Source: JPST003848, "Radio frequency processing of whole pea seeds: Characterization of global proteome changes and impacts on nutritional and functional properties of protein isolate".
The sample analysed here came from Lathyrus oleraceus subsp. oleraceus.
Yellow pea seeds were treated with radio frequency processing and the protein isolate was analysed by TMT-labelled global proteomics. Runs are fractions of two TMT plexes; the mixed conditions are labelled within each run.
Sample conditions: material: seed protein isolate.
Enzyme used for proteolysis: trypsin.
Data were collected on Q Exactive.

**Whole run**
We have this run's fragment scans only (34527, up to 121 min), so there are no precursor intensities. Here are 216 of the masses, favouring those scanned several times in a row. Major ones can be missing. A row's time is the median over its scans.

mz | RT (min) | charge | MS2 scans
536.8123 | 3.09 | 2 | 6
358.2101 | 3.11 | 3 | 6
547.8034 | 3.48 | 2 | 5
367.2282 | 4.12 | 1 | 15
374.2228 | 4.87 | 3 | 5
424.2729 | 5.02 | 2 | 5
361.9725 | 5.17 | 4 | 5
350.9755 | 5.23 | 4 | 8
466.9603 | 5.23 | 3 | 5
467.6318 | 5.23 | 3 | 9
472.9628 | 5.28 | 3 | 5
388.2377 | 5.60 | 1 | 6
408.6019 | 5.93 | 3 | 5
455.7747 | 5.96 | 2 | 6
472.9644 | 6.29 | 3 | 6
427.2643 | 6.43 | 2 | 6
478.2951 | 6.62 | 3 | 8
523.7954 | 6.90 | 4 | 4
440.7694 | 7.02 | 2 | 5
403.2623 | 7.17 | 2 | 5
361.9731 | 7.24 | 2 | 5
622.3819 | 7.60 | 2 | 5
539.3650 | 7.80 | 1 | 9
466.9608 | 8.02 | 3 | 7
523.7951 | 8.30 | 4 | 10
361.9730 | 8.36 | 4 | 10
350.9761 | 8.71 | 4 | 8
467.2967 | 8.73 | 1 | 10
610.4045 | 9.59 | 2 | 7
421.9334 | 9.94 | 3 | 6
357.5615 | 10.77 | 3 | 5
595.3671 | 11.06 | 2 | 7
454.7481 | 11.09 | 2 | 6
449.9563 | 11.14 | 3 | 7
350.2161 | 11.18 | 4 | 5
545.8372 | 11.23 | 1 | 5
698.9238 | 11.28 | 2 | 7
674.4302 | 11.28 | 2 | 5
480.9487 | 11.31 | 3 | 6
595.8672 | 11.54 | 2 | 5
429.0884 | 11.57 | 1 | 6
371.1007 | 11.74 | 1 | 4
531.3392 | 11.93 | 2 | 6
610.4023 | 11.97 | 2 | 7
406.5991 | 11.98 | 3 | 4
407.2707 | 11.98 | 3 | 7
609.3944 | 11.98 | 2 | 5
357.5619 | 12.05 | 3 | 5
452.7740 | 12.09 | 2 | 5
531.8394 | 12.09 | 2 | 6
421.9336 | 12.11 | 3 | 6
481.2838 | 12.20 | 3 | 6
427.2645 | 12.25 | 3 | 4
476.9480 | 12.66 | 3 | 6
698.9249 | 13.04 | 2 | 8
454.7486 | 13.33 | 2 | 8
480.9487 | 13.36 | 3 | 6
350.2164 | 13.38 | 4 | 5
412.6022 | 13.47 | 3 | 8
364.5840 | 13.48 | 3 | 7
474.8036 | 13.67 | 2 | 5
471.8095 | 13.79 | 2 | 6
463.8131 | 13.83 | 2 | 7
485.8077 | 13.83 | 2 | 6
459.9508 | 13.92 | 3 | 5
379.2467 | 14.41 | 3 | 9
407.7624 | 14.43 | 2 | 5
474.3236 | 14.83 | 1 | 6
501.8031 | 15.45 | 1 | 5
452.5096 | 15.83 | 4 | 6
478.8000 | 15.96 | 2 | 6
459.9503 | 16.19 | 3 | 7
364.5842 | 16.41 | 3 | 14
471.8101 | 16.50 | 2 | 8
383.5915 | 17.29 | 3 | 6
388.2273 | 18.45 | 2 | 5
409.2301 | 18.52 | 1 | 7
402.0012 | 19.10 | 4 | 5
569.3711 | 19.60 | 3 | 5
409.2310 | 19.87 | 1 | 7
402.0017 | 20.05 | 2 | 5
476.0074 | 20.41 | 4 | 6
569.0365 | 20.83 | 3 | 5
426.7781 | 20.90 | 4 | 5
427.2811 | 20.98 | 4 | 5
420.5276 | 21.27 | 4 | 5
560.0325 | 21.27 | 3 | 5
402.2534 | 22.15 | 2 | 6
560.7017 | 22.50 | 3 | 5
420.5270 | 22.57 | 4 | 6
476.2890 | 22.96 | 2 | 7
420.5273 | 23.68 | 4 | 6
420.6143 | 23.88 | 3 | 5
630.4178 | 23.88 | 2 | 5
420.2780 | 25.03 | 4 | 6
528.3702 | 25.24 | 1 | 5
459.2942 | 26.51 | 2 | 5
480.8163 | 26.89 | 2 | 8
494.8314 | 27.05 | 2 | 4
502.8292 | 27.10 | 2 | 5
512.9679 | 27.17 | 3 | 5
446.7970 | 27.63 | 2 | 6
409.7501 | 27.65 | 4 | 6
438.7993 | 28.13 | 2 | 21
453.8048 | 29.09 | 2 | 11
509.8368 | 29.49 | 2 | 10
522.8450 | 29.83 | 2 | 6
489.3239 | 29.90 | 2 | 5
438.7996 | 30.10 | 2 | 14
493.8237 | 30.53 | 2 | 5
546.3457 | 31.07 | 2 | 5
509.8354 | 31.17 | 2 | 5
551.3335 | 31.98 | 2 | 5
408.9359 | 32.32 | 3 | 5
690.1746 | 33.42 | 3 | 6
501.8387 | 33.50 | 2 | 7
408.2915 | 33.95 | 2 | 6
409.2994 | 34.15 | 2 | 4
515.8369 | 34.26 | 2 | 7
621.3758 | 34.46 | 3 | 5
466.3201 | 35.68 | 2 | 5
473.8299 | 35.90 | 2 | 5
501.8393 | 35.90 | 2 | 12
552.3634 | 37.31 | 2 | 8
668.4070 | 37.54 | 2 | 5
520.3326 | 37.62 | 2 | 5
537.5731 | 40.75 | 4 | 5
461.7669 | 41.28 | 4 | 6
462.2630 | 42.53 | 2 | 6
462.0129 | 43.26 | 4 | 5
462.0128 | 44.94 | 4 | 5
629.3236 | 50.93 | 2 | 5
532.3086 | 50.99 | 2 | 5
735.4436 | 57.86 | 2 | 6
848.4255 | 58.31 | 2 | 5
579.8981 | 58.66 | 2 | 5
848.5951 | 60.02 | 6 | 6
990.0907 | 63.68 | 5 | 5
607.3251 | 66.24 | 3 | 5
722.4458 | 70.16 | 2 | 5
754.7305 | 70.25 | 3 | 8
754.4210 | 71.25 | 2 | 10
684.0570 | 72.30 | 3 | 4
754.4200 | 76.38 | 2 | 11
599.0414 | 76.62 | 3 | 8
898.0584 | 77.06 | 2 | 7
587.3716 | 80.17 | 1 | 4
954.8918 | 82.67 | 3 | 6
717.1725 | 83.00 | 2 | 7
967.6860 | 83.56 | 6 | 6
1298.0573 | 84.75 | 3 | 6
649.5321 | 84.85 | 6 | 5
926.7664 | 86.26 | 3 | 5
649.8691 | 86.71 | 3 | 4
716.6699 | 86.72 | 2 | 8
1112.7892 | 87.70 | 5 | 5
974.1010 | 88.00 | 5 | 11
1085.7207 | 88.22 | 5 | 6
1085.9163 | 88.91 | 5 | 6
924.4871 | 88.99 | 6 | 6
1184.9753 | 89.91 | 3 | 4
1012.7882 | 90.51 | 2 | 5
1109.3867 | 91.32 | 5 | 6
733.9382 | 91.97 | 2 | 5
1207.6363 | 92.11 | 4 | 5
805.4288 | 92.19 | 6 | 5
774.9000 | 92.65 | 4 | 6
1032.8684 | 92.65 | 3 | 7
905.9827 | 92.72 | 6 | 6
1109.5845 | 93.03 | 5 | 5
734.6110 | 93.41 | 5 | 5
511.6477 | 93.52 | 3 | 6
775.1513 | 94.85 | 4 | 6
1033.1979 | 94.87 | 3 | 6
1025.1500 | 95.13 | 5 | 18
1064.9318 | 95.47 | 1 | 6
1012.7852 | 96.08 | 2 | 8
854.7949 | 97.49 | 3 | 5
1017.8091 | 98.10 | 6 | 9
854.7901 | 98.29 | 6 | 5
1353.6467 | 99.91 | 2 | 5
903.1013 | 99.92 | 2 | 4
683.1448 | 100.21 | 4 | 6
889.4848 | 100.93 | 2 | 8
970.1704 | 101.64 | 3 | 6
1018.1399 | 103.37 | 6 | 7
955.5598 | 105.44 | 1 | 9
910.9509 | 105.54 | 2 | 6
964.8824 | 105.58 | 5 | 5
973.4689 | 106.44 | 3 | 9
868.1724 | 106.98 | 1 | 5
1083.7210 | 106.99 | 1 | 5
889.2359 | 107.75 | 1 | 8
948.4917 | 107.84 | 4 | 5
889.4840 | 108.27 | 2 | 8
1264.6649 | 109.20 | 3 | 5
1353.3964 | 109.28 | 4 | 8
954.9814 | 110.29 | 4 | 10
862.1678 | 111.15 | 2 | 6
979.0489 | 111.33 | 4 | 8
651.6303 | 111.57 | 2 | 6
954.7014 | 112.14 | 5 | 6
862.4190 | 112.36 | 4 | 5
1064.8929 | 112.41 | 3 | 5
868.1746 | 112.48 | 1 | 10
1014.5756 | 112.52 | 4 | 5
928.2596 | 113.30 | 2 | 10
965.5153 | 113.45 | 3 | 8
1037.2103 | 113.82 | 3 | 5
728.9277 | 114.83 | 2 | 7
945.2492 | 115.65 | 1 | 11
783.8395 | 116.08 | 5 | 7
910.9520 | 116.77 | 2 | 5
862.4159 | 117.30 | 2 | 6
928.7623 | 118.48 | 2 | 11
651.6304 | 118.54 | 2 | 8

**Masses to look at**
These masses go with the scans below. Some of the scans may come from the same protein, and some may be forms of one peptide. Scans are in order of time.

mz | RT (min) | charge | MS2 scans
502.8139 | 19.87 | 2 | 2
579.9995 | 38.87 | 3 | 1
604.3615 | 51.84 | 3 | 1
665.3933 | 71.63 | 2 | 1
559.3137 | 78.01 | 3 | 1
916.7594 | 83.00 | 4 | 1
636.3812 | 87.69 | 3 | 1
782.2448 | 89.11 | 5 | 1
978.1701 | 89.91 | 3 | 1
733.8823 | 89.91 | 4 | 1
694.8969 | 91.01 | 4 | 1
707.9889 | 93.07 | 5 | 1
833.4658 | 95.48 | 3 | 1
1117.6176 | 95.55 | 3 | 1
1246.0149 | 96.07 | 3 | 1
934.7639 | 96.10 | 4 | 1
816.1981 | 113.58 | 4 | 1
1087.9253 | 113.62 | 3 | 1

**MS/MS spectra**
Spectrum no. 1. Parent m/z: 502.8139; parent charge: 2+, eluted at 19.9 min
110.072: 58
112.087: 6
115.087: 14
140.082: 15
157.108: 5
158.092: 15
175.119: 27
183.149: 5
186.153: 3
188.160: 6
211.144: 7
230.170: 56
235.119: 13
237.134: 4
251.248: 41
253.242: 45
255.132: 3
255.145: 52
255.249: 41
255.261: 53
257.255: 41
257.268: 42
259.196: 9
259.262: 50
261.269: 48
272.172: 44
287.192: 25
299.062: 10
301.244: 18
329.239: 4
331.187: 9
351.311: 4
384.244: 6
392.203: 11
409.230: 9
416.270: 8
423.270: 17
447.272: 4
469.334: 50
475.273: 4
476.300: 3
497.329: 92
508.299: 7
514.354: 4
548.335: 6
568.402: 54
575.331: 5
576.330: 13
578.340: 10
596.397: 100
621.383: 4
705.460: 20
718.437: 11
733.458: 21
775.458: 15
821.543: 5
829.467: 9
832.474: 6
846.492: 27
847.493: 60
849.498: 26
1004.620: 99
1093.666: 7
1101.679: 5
Peptide: [TMT6plex]-GPLVHPR, very strong, 99%
Protein: Legumin J (LEGJ, P05692)
Assigned peaks:
110.072	H immonium
112.087	R-NH3 immonium
157.108	y1-H2O
158.092	y1-NH3
175.119	y1
230.170	whole tag
255.145	y2-NH3
259.196	a1
272.172	y2
287.192	b1
384.244	b2
392.203	y3-NH3
409.230	y3
447.272	internal-PLVH
469.334	a3
497.329	b3
508.299	y4
568.402	a4
596.397	b4
621.383	y5
705.460	a5
718.437	y6
733.458	b5
1004.620	parent

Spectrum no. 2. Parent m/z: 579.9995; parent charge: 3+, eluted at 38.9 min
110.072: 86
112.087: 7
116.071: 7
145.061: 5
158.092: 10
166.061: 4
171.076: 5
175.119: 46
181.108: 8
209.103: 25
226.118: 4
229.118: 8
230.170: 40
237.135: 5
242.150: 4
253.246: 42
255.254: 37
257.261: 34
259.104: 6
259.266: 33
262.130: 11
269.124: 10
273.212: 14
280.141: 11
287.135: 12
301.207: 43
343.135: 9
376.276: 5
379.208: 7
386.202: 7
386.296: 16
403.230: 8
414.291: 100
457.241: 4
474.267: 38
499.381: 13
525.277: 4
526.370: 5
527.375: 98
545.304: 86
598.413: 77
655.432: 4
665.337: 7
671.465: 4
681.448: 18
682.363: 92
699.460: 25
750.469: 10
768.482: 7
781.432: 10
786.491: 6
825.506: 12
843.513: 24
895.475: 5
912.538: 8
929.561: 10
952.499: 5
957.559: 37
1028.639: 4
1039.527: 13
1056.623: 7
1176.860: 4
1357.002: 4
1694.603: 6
Peptide: [TMT6plex]-ALIATSGNVHAAVER, very strong, 99%
Protein: Uncharacterized protein (KIW84_043158, A0A9D4XEX7)
Assigned peaks:
110.072	H immonium
112.087	R-NH3 immonium
145.061	internal-SG
158.092	y1-NH3
175.119	y1
181.108	internal-HA-CO
209.103	internal-HA
229.118	internal-VE
230.170	whole tag
237.135	internal-VH
242.150	internal-AAV
259.104	internal-SGN
273.212	a1
280.141	internal-HAA
287.135	y2-NH3
301.207	b1
379.208	internal-VHAA
386.202	y3-NH3
386.296	a2
403.230	y3
414.291	b2
457.241	y4-NH3
474.267	y4
499.381	a3
527.375	b3
545.304	y5
598.413	b4
665.337	y6-NH3
671.465	a5
681.448	b5-H2O
682.363	y6
699.460	b5
768.482	b6-H2O
781.432	y7
786.491	b6
825.506	b7-H2O
843.513	b7
895.475	y8
929.561	a8
952.499	y9
957.559	b8
1039.527	y10
1056.623	b9

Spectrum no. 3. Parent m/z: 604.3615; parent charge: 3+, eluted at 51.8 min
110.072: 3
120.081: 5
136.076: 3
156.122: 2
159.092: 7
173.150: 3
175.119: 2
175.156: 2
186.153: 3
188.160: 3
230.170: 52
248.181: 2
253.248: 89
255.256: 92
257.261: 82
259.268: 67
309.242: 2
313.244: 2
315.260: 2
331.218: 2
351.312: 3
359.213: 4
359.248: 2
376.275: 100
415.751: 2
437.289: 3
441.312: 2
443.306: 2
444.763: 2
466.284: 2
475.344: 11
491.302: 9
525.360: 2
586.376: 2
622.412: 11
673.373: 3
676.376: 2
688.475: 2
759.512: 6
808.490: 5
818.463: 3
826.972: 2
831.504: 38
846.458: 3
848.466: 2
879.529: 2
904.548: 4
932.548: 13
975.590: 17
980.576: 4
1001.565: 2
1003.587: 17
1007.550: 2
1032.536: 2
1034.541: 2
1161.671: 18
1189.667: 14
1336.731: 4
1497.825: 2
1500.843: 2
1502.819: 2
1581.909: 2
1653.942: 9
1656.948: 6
Peptide: [TMT6plex]-EK[TMT6plex]DTAWFVK[TMT6plex], very strong, 99%
Protein: Protein disulfide-isomerase 5-1 (KIW84_057671, A0A9D4X2U9)
Assigned peaks:
120.081	F immonium
159.092	W immonium
230.170	whole tag
331.218	a1
359.213	b1
359.248	y1-NH3
376.275	y1
475.344	y2
622.412	y3
688.475	a2
808.490	y4
831.504	b3
879.529	y5
904.548	a4
932.548	b4
975.590	a5
980.576	y6
1003.587	b5
1161.671	a6
1189.667	b6
1336.731	b7

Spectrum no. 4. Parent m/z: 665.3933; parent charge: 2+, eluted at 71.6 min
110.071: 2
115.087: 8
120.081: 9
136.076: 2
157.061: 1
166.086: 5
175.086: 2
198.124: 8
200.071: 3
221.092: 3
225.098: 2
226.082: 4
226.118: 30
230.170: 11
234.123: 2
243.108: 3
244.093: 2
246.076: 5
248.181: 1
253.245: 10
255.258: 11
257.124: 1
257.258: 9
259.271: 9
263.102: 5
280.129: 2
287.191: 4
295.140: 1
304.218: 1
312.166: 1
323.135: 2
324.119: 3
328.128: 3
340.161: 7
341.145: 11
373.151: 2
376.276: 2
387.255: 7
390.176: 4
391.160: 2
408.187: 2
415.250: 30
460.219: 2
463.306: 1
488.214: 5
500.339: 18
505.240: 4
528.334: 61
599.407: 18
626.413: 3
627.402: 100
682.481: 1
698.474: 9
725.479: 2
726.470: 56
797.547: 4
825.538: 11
Peptide: [TMT6plex]-GQLVVVPQNF, very strong, 99%
Protein: Legumin J (LEGJ, P05692) (or a close relative)
Assigned peaks:
120.081	F immonium
166.086	y1
198.124	internal-PQ-CO
226.118	internal-PQ
230.170	whole tag
243.108	internal-QN
263.102	y2-NH3
280.129	y2
287.191	b1
340.161	internal-PQN
387.255	a2
390.176	y3-H2O
391.160	y3-NH3
408.187	y3
415.250	b2
488.214	y4-NH3
500.339	a3
505.240	y4
528.334	b3
599.407	a4
627.402	b4
698.474	a5
726.470	b5
797.547	a6
825.538	b6

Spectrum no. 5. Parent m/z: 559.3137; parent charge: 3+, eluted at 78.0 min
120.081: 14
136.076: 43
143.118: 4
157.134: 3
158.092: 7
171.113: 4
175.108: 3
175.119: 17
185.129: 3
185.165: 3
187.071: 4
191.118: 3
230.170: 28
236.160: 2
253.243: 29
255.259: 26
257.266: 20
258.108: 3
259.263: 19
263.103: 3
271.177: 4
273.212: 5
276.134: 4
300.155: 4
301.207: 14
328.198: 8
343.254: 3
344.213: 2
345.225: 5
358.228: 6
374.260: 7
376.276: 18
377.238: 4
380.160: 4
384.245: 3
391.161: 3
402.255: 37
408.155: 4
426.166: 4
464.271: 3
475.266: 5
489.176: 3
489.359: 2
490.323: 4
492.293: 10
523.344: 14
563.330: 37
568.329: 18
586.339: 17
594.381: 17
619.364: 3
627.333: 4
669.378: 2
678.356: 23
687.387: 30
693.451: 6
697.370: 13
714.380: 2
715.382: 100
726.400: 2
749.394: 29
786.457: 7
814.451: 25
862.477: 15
Peptide: [TMT6plex]-ATPSEVLAN[Deamidated]AFGLR, very strong, 99%
Protein: Legumin J (LEGJ, P05692)
Assigned peaks:
120.081	F immonium
143.118	internal-GL-CO
157.134	internal-LA-CO
158.092	y1-NH3
171.113	internal-GL
175.119	y1
185.129	internal-LA
187.071	internal-AN[Deamidated]
230.170	whole tag
258.108	internal-AN[Deamidated]A
271.177	y2-NH3
273.212	a1
276.134	internal-AFG
300.155	internal-LAN[Deamidated]
301.207	b1
328.198	y3-NH3
345.225	y3
374.260	a2
384.245	b2-H2O
391.161	internal-N[Deamidated]AFG
402.255	b2
475.266	y4-NH3
492.293	y4
563.330	y5
568.329	b4-H2O
586.339	b4
678.356	y6
687.387	a5
697.370	b5-H2O
715.382	b5
749.394	y7
786.457	a6
814.451	b6
862.477	y8

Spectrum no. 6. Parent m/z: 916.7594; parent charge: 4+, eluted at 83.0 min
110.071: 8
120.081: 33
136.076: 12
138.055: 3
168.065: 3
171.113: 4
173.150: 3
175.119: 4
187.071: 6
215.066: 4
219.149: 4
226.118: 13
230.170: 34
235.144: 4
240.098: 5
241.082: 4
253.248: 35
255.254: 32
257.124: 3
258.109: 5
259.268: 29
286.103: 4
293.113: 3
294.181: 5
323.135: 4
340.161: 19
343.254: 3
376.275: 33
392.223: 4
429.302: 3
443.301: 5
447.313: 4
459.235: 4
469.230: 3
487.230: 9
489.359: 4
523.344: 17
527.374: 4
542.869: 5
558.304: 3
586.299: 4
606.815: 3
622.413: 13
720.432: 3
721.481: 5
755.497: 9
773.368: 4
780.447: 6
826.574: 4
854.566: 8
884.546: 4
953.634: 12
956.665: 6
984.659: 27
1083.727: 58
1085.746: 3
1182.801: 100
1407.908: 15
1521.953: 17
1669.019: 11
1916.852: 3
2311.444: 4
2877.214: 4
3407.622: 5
Peptide: [TMT6plex]-KGQLVVVPQNFVVAEQAGEEEGLEYVVFK[TMT6plex], moderate, 75% or K[TMT6plex]GQLVVVPQNFVVAEQAGEEEGLEYVVFK[TMT6plex], very weak, 10%
The peaks do not settle the modification site.
Protein: Legumin J (LEGJ, P05692) (or a close relative)
Assigned peaks, taking the likeliest candidate:
120.081	F immonium
136.076	Y immonium
230.170	whole tag
240.098	internal-AGE-H2O
257.124	internal-QAG
258.109	internal-AGE
340.161	internal-PQN
376.275	y1
487.230	internal-PQNF
523.344	y2
586.299	internal-PQNFV
622.413	y3
720.432	b11++
721.481	y4
755.497	b5
826.574	a6
854.566	b6
884.546	y5
953.634	b7

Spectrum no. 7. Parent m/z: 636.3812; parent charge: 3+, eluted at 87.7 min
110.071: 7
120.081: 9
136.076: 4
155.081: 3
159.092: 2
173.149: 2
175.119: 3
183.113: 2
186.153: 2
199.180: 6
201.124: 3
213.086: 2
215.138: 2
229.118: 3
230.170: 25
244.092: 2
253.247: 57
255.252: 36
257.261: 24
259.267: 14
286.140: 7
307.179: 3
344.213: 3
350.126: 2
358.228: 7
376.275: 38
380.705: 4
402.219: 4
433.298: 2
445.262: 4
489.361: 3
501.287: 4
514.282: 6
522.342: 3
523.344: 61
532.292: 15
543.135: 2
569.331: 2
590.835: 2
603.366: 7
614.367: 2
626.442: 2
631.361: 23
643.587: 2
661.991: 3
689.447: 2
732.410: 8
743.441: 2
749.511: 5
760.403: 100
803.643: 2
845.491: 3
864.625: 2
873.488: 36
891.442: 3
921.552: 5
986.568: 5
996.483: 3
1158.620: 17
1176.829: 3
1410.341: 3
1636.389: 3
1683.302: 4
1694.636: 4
Peptide: [TMT6plex]-QSSVELLGDLLFK[TMT6plex], very strong, 99%
Protein: TOG domain-containing protein (KIW84_030259, A0A9D5AZ25)
Assigned peaks:
120.081	F immonium
201.124	internal-VE-CO
229.118	internal-VE
230.170	whole tag
286.140	internal-LGD
358.228	b1
376.275	y1
445.262	b2
514.282	b3-H2O
523.344	y2
532.292	b3
603.366	a4
631.361	b4
732.410	a5
749.511	y4
760.403	b5
845.491	a6
873.488	b6
921.552	y6
986.568	b7
1158.620	b9

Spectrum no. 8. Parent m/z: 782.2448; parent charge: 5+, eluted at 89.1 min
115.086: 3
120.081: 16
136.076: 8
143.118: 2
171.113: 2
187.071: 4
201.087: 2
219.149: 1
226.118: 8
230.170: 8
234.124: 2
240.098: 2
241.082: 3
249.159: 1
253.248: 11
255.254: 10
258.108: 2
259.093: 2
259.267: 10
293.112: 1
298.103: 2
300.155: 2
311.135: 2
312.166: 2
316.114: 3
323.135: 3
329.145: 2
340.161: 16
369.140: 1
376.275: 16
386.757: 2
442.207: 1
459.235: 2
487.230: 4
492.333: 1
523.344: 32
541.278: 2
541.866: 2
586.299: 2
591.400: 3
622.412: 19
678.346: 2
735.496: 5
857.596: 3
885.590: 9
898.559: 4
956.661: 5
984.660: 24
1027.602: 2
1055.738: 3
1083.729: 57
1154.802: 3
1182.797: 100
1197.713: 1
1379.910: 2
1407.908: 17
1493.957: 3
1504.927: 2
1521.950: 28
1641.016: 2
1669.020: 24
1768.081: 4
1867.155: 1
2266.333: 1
Peptide: unidentified

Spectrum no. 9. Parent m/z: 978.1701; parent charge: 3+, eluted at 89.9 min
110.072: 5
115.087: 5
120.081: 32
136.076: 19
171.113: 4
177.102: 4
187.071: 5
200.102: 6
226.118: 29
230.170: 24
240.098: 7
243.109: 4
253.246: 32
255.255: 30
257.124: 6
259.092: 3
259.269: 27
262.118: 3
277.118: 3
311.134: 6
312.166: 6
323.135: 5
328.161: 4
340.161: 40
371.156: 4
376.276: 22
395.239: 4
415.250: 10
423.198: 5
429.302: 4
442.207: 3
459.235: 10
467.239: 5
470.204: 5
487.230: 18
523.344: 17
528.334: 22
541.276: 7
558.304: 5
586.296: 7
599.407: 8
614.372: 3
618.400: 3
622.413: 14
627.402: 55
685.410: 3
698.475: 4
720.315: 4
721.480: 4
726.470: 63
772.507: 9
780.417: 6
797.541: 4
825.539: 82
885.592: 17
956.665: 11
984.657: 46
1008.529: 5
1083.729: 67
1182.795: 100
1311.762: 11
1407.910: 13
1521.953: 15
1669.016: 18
Compared with scan 4, the neutral mass is about 1602.72 Da heavier. Shared peaks include scan 4's b2, b3, b4, b5 and b6.
Peptide: [TMT6plex]-GQLVVVPQNFVVAEQAGEEEGLEYV, moderate, 75%
Protein: Legumin J (LEGJ, P05692) (or a close relative), if the peptide is right
Assigned peaks:
120.081	F immonium
136.076	Y immonium
230.170	whole tag
257.124	internal-QAG
340.161	internal-PQN
415.250	b2
487.230	internal-PQNF
528.334	b3
586.296	internal-PQNFV
599.407	a4
627.402	b4
698.475	a5
726.470	b5
797.541	a6
825.539	b6
1311.762	b10

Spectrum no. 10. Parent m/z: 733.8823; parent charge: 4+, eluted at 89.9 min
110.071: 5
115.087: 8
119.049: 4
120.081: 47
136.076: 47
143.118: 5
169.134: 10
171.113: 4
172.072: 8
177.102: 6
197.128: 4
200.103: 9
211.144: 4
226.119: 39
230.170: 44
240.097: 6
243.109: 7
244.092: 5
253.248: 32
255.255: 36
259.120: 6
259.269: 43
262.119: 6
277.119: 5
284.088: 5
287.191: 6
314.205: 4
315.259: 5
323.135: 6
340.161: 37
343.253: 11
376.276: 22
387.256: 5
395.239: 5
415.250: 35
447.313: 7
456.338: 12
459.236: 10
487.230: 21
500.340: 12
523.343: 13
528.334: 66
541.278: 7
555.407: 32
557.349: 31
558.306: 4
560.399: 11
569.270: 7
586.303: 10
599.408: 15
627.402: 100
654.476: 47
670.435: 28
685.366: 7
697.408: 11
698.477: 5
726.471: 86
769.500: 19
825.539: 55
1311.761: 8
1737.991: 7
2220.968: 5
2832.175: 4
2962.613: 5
Against scan 4, the neutral mass is about 1602.73 Da heavier. Recurring here: scan 4's b1, b2, b3, b4, b5 and b6.
Peptide: [TMT6plex]-GQLVVVPQNFVVAEQAGEEEGLEYV, strong, 90%
Protein: Legumin J (LEGJ, P05692) (or a close relative)
Assigned peaks:
120.081	F immonium
136.076	Y immonium
230.170	whole tag
287.191	b1
340.161	internal-PQN
387.256	a2
415.250	b2
487.230	internal-PQNF
500.340	a3
528.334	b3
599.408	a4
627.402	b4
685.366	internal-PQNFVV
698.477	a5
726.471	b5
825.539	b6
1311.761	b10

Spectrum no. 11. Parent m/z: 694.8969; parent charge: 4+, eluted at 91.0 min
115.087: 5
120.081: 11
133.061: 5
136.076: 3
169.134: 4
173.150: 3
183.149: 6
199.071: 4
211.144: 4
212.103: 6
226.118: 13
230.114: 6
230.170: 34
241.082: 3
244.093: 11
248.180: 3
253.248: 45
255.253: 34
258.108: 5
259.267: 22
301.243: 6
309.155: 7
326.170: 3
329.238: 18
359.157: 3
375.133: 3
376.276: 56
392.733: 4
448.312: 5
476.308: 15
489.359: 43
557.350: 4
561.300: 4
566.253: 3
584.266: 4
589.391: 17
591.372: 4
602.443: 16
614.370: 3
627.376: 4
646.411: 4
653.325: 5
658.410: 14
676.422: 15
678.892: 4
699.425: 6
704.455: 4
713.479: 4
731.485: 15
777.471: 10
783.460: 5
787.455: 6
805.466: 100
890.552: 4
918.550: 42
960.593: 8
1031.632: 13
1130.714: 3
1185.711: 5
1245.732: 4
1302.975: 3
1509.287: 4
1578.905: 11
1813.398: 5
Peptide: [TMT6plex]-VFISELLVDQMSPQTQEIIK[TMT6plex], very strong, 99%
Protein: 2-oxoadipate dioxygenase/decarboxylase (KIW84_023640, A0A9D5BBF7)
Assigned peaks:
120.081	F immonium
212.103	internal-QT-H2O
226.118	internal-PQ
230.114	internal-QT
230.170	whole tag
244.093	internal-DQ
258.108	internal-QE
301.243	a1
329.238	b1
359.157	internal-TQE
375.133	internal-DQM
376.276	y1
448.312	a2
476.308	b2
489.359	y2
584.266	internal-PQTQE
589.391	b3
602.443	y3
658.410	b4-H2O
676.422	b4
713.479	y4-H2O
731.485	y4
777.471	a5
787.455	b5-H2O
805.466	b5
890.552	a6
918.550	b6
960.593	y6
1031.632	b7
1185.711	y8
1245.732	b9

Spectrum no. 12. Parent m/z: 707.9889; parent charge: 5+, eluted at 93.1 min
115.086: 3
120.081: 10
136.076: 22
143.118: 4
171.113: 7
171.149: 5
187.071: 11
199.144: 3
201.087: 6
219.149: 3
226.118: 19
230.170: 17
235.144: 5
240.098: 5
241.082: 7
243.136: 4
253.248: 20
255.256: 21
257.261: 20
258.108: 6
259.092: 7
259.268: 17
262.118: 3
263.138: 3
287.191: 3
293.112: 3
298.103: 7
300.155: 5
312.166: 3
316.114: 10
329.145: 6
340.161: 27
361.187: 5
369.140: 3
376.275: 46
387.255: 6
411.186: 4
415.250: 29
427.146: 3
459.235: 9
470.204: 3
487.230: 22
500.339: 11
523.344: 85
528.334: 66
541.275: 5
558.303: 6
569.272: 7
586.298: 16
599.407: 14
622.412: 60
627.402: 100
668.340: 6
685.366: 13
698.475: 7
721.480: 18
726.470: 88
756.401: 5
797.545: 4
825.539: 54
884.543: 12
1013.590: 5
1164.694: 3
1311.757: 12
Relative to scan 10, the neutral mass is about 603.41 Da heavier. Shared peaks include scan 10's b1, b2, b3, b4, b5, b6 and b10.
Peptide: [TMT6plex]-GQLVVVPQNFVVAEQAGEEEGLEYVVFK[TMT6plex], very strong, 99%
Protein: Legumin J (LEGJ, P05692) (or a close relative)
Assigned peaks:
120.081	F immonium
136.076	Y immonium
143.118	internal-VA-CO
171.113	internal-VA
171.149	internal-VV-CO
187.071	internal-GE
199.144	internal-VV
201.087	internal-AE
226.118	internal-PQ
230.170	whole tag
235.144	internal-YV-CO
240.098	internal-EQ-H2O
241.082	internal-EE-H2O
243.136	internal-LE
258.108	internal-EQ
259.092	internal-EE
262.118	internal-NF
263.138	internal-YV
287.191	b1
293.112	internal-EY
298.103	internal-GEE-H2O
300.155	internal-VAE
316.114	internal-GEE
329.145	internal-AEQ
340.161	internal-PQN
361.187	internal-NFV
376.275	y1
387.255	a2
415.250	b2
487.230	internal-PQNF
500.339	a3
523.344	y2
528.334	b3
586.298	internal-PQNFV
599.407	a4
622.412	y3
627.402	b4
685.366	internal-PQNFVV
698.475	a5
721.480	y4
726.470	b5
797.545	a6
825.539	b6
884.543	y5
1013.590	y6
1164.694	b9
1311.757	b10

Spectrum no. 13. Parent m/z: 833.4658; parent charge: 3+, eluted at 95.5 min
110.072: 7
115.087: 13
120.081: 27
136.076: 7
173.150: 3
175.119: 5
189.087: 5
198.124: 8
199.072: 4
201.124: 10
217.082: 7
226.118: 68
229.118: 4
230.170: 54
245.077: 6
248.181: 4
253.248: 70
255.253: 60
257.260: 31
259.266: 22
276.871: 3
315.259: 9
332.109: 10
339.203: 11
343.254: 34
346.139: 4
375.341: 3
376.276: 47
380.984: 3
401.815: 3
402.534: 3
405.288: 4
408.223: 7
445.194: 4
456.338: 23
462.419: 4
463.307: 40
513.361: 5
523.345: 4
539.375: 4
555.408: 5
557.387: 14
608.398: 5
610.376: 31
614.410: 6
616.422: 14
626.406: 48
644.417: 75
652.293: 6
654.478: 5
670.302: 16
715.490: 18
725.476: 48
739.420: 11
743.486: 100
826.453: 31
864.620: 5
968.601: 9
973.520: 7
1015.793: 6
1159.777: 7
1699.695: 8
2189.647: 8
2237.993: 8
Peptide: [TMT6plex]-IITSVPQLSEDLFSEFSK[TMT6plex], very strong, 99%
Protein: TOG domain-containing protein (KIW84_030259, A0A9D5AZ25)
Assigned peaks:
120.081	F immonium
189.087	internal-TS
198.124	internal-PQ-CO
199.072	internal-SE-H2O
201.124	internal-LS
217.082	internal-SE
226.118	internal-PQ
229.118	internal-DL
230.170	whole tag
245.077	internal-ED
315.259	a1
332.109	internal-SED
339.203	internal-PQL
343.254	b1
376.276	y1
445.194	internal-LSED
456.338	b2
463.307	y2
539.375	b3-H2O
557.387	b3
610.376	y3
616.422	a4
626.406	b4-H2O
644.417	b4
670.302	internal-PQLSED
715.490	a5
725.476	b5-H2O
739.420	y4
743.486	b5
826.453	y5
968.601	b7
973.520	y6

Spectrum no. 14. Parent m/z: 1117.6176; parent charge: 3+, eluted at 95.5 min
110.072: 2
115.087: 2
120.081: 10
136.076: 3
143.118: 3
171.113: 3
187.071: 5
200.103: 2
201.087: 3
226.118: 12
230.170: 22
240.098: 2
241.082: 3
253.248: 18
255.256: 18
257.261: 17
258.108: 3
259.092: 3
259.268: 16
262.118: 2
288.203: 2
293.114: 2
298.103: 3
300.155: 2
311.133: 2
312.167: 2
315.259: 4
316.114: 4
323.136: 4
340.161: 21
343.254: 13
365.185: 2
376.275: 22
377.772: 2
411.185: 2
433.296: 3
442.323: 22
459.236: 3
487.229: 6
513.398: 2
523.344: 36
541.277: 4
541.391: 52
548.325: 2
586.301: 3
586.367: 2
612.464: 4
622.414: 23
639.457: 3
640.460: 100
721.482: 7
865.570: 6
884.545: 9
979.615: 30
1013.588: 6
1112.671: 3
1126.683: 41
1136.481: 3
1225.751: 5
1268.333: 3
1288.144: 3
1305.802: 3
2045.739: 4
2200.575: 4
Against scan 12, this peptide measures about 185.08 Da lighter. Shared peaks include that scan's y1, y2, y3, y4, y5 and y6. Moved by the same mass: scan 12's b3 to 343.254 (b1 here), b4 to 442.323 (b2 here), b5 to 541.391 (b3 here), b6 to 640.460 (b4 here), b9 to 979.615 (b7 here).
Peptide: [TMT6plex]-LVVVPQNFVVAEQAGEEEGLEYVVFK[TMT6plex], strong, 95%
Protein: Legumin J (LEGJ, P05692) (or a close relative)
Assigned peaks:
120.081	F immonium
136.076	Y immonium
143.118	internal-VA-CO
171.113	internal-VA
187.071	internal-GE
200.103	internal-QA
201.087	internal-AE
226.118	internal-PQ
230.170	whole tag
240.098	internal-EQ-H2O
241.082	internal-EE-H2O
258.108	internal-EQ
259.092	internal-EE
262.118	internal-NF
293.114	internal-EY
298.103	internal-GEE-H2O
300.155	internal-VAE
315.259	a1
316.114	internal-GEE
340.161	internal-PQN
343.254	b1
376.275	y1
442.323	b2
487.229	internal-PQNF
513.398	a3
523.344	y2
541.391	b3
586.301	internal-PQNFV
612.464	a4
622.414	y3
640.460	b4
721.482	y4
865.570	b6
884.545	y5
979.615	b7
1013.588	y6
1126.683	b8
1225.751	b9

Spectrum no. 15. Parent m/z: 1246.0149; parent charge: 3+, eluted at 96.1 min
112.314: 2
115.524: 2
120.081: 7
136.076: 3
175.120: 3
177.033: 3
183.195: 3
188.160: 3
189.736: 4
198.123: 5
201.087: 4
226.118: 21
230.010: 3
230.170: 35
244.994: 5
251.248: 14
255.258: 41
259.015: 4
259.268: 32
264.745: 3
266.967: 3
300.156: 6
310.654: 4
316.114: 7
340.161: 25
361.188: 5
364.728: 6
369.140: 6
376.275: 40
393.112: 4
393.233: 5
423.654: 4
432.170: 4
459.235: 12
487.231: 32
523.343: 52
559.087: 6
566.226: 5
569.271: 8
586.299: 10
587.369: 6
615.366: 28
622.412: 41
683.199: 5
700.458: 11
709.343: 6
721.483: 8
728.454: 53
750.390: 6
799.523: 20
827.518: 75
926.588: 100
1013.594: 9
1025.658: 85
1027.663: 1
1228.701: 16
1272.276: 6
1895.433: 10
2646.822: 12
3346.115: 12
Peptide: [TMT6plex]-K[Lactyl]GQLVVVPQNFVVAEQAGEEEGLEYVVFK[TMT6plex], weak, 40%
Protein: Legumin J (LEGJ, P05692) (or a close relative), if the peptide is right
Assigned peaks:
120.081	F immonium
136.076	Y immonium
198.123	internal-PQ-CO
201.087	internal-AE
226.118	internal-PQ
230.170	whole tag
300.156	internal-VAE
316.114	internal-GEE
340.161	internal-PQN
361.188	internal-NFV
364.728	b4++
376.275	y1
487.231	internal-PQNF
523.343	y2
586.299	internal-PQNFV
587.369	a3
615.366	b3
622.412	y3
700.458	a4
721.483	y4
728.454	b4
799.523	a5
827.518	b5
926.588	b6
1013.594	y6
1025.658	b7

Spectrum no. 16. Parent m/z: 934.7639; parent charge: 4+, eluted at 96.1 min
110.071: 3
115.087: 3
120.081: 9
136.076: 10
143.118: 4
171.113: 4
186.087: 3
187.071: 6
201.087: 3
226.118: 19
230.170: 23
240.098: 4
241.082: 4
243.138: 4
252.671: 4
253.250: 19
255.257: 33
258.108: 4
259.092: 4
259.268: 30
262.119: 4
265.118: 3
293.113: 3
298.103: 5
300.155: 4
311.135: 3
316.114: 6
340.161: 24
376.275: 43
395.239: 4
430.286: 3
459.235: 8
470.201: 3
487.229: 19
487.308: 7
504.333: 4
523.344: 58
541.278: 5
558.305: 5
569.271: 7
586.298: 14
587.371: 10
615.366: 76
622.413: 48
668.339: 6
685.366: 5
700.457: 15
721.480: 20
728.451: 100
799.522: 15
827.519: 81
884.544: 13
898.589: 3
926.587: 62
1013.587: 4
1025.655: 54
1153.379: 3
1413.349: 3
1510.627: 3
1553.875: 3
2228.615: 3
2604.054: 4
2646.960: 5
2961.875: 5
Peptide: [TMT6plex]-K[Lactyl]GQLVVVPQNFVVAEQAGEEEGLEYVVFK[TMT6plex], weak, 40%
Protein: Legumin J (LEGJ, P05692) (or a close relative), if the peptide is right
Assigned peaks:
120.081	F immonium
136.076	Y immonium
143.118	internal-VA-CO
171.113	internal-VA
186.087	internal-GQ
187.071	internal-GE
201.087	internal-AE
226.118	internal-PQ
230.170	whole tag
240.098	internal-EQ-H2O
241.082	internal-EE-H2O
258.108	internal-EQ
259.092	internal-EE
262.119	internal-NF
265.118	internal-EY-CO
293.113	internal-EY
298.103	internal-GEE-H2O
300.155	internal-VAE
316.114	internal-GEE
340.161	internal-PQN
376.275	y1
430.286	b1
487.229	internal-PQNF
487.308	b2
523.344	y2
586.298	internal-PQNFV
587.371	a3
615.366	b3
622.413	y3
685.366	internal-PQNFVV
700.457	a4
721.480	y4
728.451	b4
799.522	a5
827.519	b5
884.544	y5
898.589	a6
926.587	b6
1013.587	y6
1025.655	b7

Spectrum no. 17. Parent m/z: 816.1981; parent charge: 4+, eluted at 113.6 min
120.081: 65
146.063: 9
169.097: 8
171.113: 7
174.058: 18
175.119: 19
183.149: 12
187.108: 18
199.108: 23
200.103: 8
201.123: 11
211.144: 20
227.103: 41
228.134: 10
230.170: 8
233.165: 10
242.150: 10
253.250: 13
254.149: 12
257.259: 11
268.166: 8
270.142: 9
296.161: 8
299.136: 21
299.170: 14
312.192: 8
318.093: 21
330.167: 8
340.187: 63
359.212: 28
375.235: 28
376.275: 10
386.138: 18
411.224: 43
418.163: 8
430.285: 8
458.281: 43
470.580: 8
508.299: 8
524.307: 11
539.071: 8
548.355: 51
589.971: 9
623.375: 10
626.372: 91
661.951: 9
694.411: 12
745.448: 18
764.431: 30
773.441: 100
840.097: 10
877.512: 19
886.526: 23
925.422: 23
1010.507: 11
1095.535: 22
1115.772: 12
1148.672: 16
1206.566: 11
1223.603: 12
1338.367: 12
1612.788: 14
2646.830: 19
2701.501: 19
Peptide: [TMT6plex]-EVPAFLNSSISDDVAPELASLLTDIIFR, strong, 90%
Protein: TOG domain-containing protein (KIW84_030259, A0A9D5AZ25)
Assigned peaks:
120.081	F immonium
175.119	y1
230.170	whole tag
268.166	internal-VPA
318.093	internal-SDD
330.167	internal-LTD
340.187	internal-PEL
359.212	b1
411.224	internal-APEL
430.285	a2
458.281	b2
548.355	y4
626.372	b4
745.448	a5
764.431	y6
773.441	b5
877.512	y7
886.526	b6
1148.672	y10

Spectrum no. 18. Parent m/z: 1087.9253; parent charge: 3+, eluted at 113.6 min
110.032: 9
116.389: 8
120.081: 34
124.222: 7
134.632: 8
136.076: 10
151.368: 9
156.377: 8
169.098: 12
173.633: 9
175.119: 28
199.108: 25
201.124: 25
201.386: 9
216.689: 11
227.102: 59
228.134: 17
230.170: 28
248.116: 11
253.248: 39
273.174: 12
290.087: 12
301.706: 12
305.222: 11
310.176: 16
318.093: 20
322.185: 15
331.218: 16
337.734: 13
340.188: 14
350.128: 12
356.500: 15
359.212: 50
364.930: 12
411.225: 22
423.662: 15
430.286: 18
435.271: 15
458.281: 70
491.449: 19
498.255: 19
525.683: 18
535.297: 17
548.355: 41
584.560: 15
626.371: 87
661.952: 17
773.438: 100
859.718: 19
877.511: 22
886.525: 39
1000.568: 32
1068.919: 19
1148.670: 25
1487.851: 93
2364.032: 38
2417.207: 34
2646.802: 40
The same neutral mass as scan 17, in a different charge state and at about the same time. Shared peaks include scan 17's b2, b4, b5, b6, y1, y4, y7 and y10.
Peptide: [TMT6plex]-EVPAFLNSSISDDVAPELASLLTDIIFR, strong, 90%
Protein: TOG domain-containing protein (KIW84_030259, A0A9D5AZ25)
Assigned peaks:
120.081	F immonium
169.098	internal-PA
175.119	y1
199.108	internal-PE-CO
201.124	internal-SI
227.102	internal-PE
228.134	internal-LN
230.170	whole tag
318.093	internal-SDD
322.185	y2
331.218	a1
340.188	internal-PEL
359.212	b1
411.225	internal-APEL
430.286	a2
435.271	y3
458.281	b2
498.255	internal-PELAS
548.355	y4
626.371	b4
773.438	b5
877.511	y7
886.525	b6
1000.568	b7
1148.670	y10
1487.851	y13

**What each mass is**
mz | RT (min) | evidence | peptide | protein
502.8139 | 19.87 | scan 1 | [TMT6plex]-GPLVHPR | LEGJ
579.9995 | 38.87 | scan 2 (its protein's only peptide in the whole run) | [TMT6plex]-ALIATSGNVHAAVER | Uncharacterized protein (A0A9D4XEX7) (rests on one peptide)
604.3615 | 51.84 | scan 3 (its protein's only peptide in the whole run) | [TMT6plex]-EK[TMT6plex]DTAWFVK[TMT6plex] | Protein disulfide-isomerase 5-1 (A0A9D4X2U9) (rests on one peptide)
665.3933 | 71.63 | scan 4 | [TMT6plex]-GQLVVVPQNF | LEGJ (or a close relative)
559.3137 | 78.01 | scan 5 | [TMT6plex]-ATPSEVLAN[Deamidated]AFGLR | LEGJ
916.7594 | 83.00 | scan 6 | [TMT6plex]-KGQLVVVPQNFVVAEQAGEEEGLEYVVFK[TMT6plex] (site uncertain) | LEGJ (or a close relative)
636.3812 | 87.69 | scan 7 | [TMT6plex]-QSSVELLGDLLFK[TMT6plex] | TOG domain-containing protein (A0A9D5AZ25)
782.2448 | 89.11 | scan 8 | unknown | -
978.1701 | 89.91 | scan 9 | [TMT6plex]-GQLVVVPQNFVVAEQAGEEEGLEYV (uncertain) | LEGJ (or a close relative), if the peptide is right
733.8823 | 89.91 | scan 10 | [TMT6plex]-GQLVVVPQNFVVAEQAGEEEGLEYV | LEGJ (or a close relative)
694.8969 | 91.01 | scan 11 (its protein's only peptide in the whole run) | [TMT6plex]-VFISELLVDQMSPQTQEIIK[TMT6plex] | 2-oxoadipate dioxygenase/decarboxylase (A0A9D5BBF7) (rests on one peptide)
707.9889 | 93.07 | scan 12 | [TMT6plex]-GQLVVVPQNFVVAEQAGEEEGLEYVVFK[TMT6plex] | LEGJ (or a close relative)
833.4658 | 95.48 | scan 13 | [TMT6plex]-IITSVPQLSEDLFSEFSK[TMT6plex] | TOG domain-containing protein (A0A9D5AZ25)
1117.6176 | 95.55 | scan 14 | [TMT6plex]-LVVVPQNFVVAEQAGEEEGLEYVVFK[TMT6plex] | LEGJ (or a close relative)
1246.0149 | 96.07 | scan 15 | [TMT6plex]-K[Lactyl]GQLVVVPQNFVVAEQAGEEEGLEYVVFK[TMT6plex] (only a guess) | LEGJ (or a close relative), if the peptide is right
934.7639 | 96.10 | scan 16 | [TMT6plex]-K[Lactyl]GQLVVVPQNFVVAEQAGEEEGLEYVVFK[TMT6plex] (only a guess) | LEGJ (or a close relative), if the peptide is right
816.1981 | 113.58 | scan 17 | [TMT6plex]-EVPAFLNSSISDDVAPELASLLTDIIFR | TOG domain-containing protein (A0A9D5AZ25)
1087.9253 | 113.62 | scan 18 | [TMT6plex]-EVPAFLNSSISDDVAPELASLLTDIIFR | TOG domain-containing protein (A0A9D5AZ25)

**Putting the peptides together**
- Scans 1, 4, 5, 6, 10, 12 and 14: 7 peptides of Legumin J (LEGJ, P05692). These scans cover residues 420-448, 464-477 and 491-497 of its 503 residues. 5 of the peptides could also come from a close relative. Scans 9, 15 and 16 may belong here too.
- Scans 7, 13, 17 and 18: 3 peptides of TOG domain-containing protein (KIW84_030259, A0A9D5AZ25). These scans cover residues 30-57, 578-595 and 1795-1807 of its 2631 residues.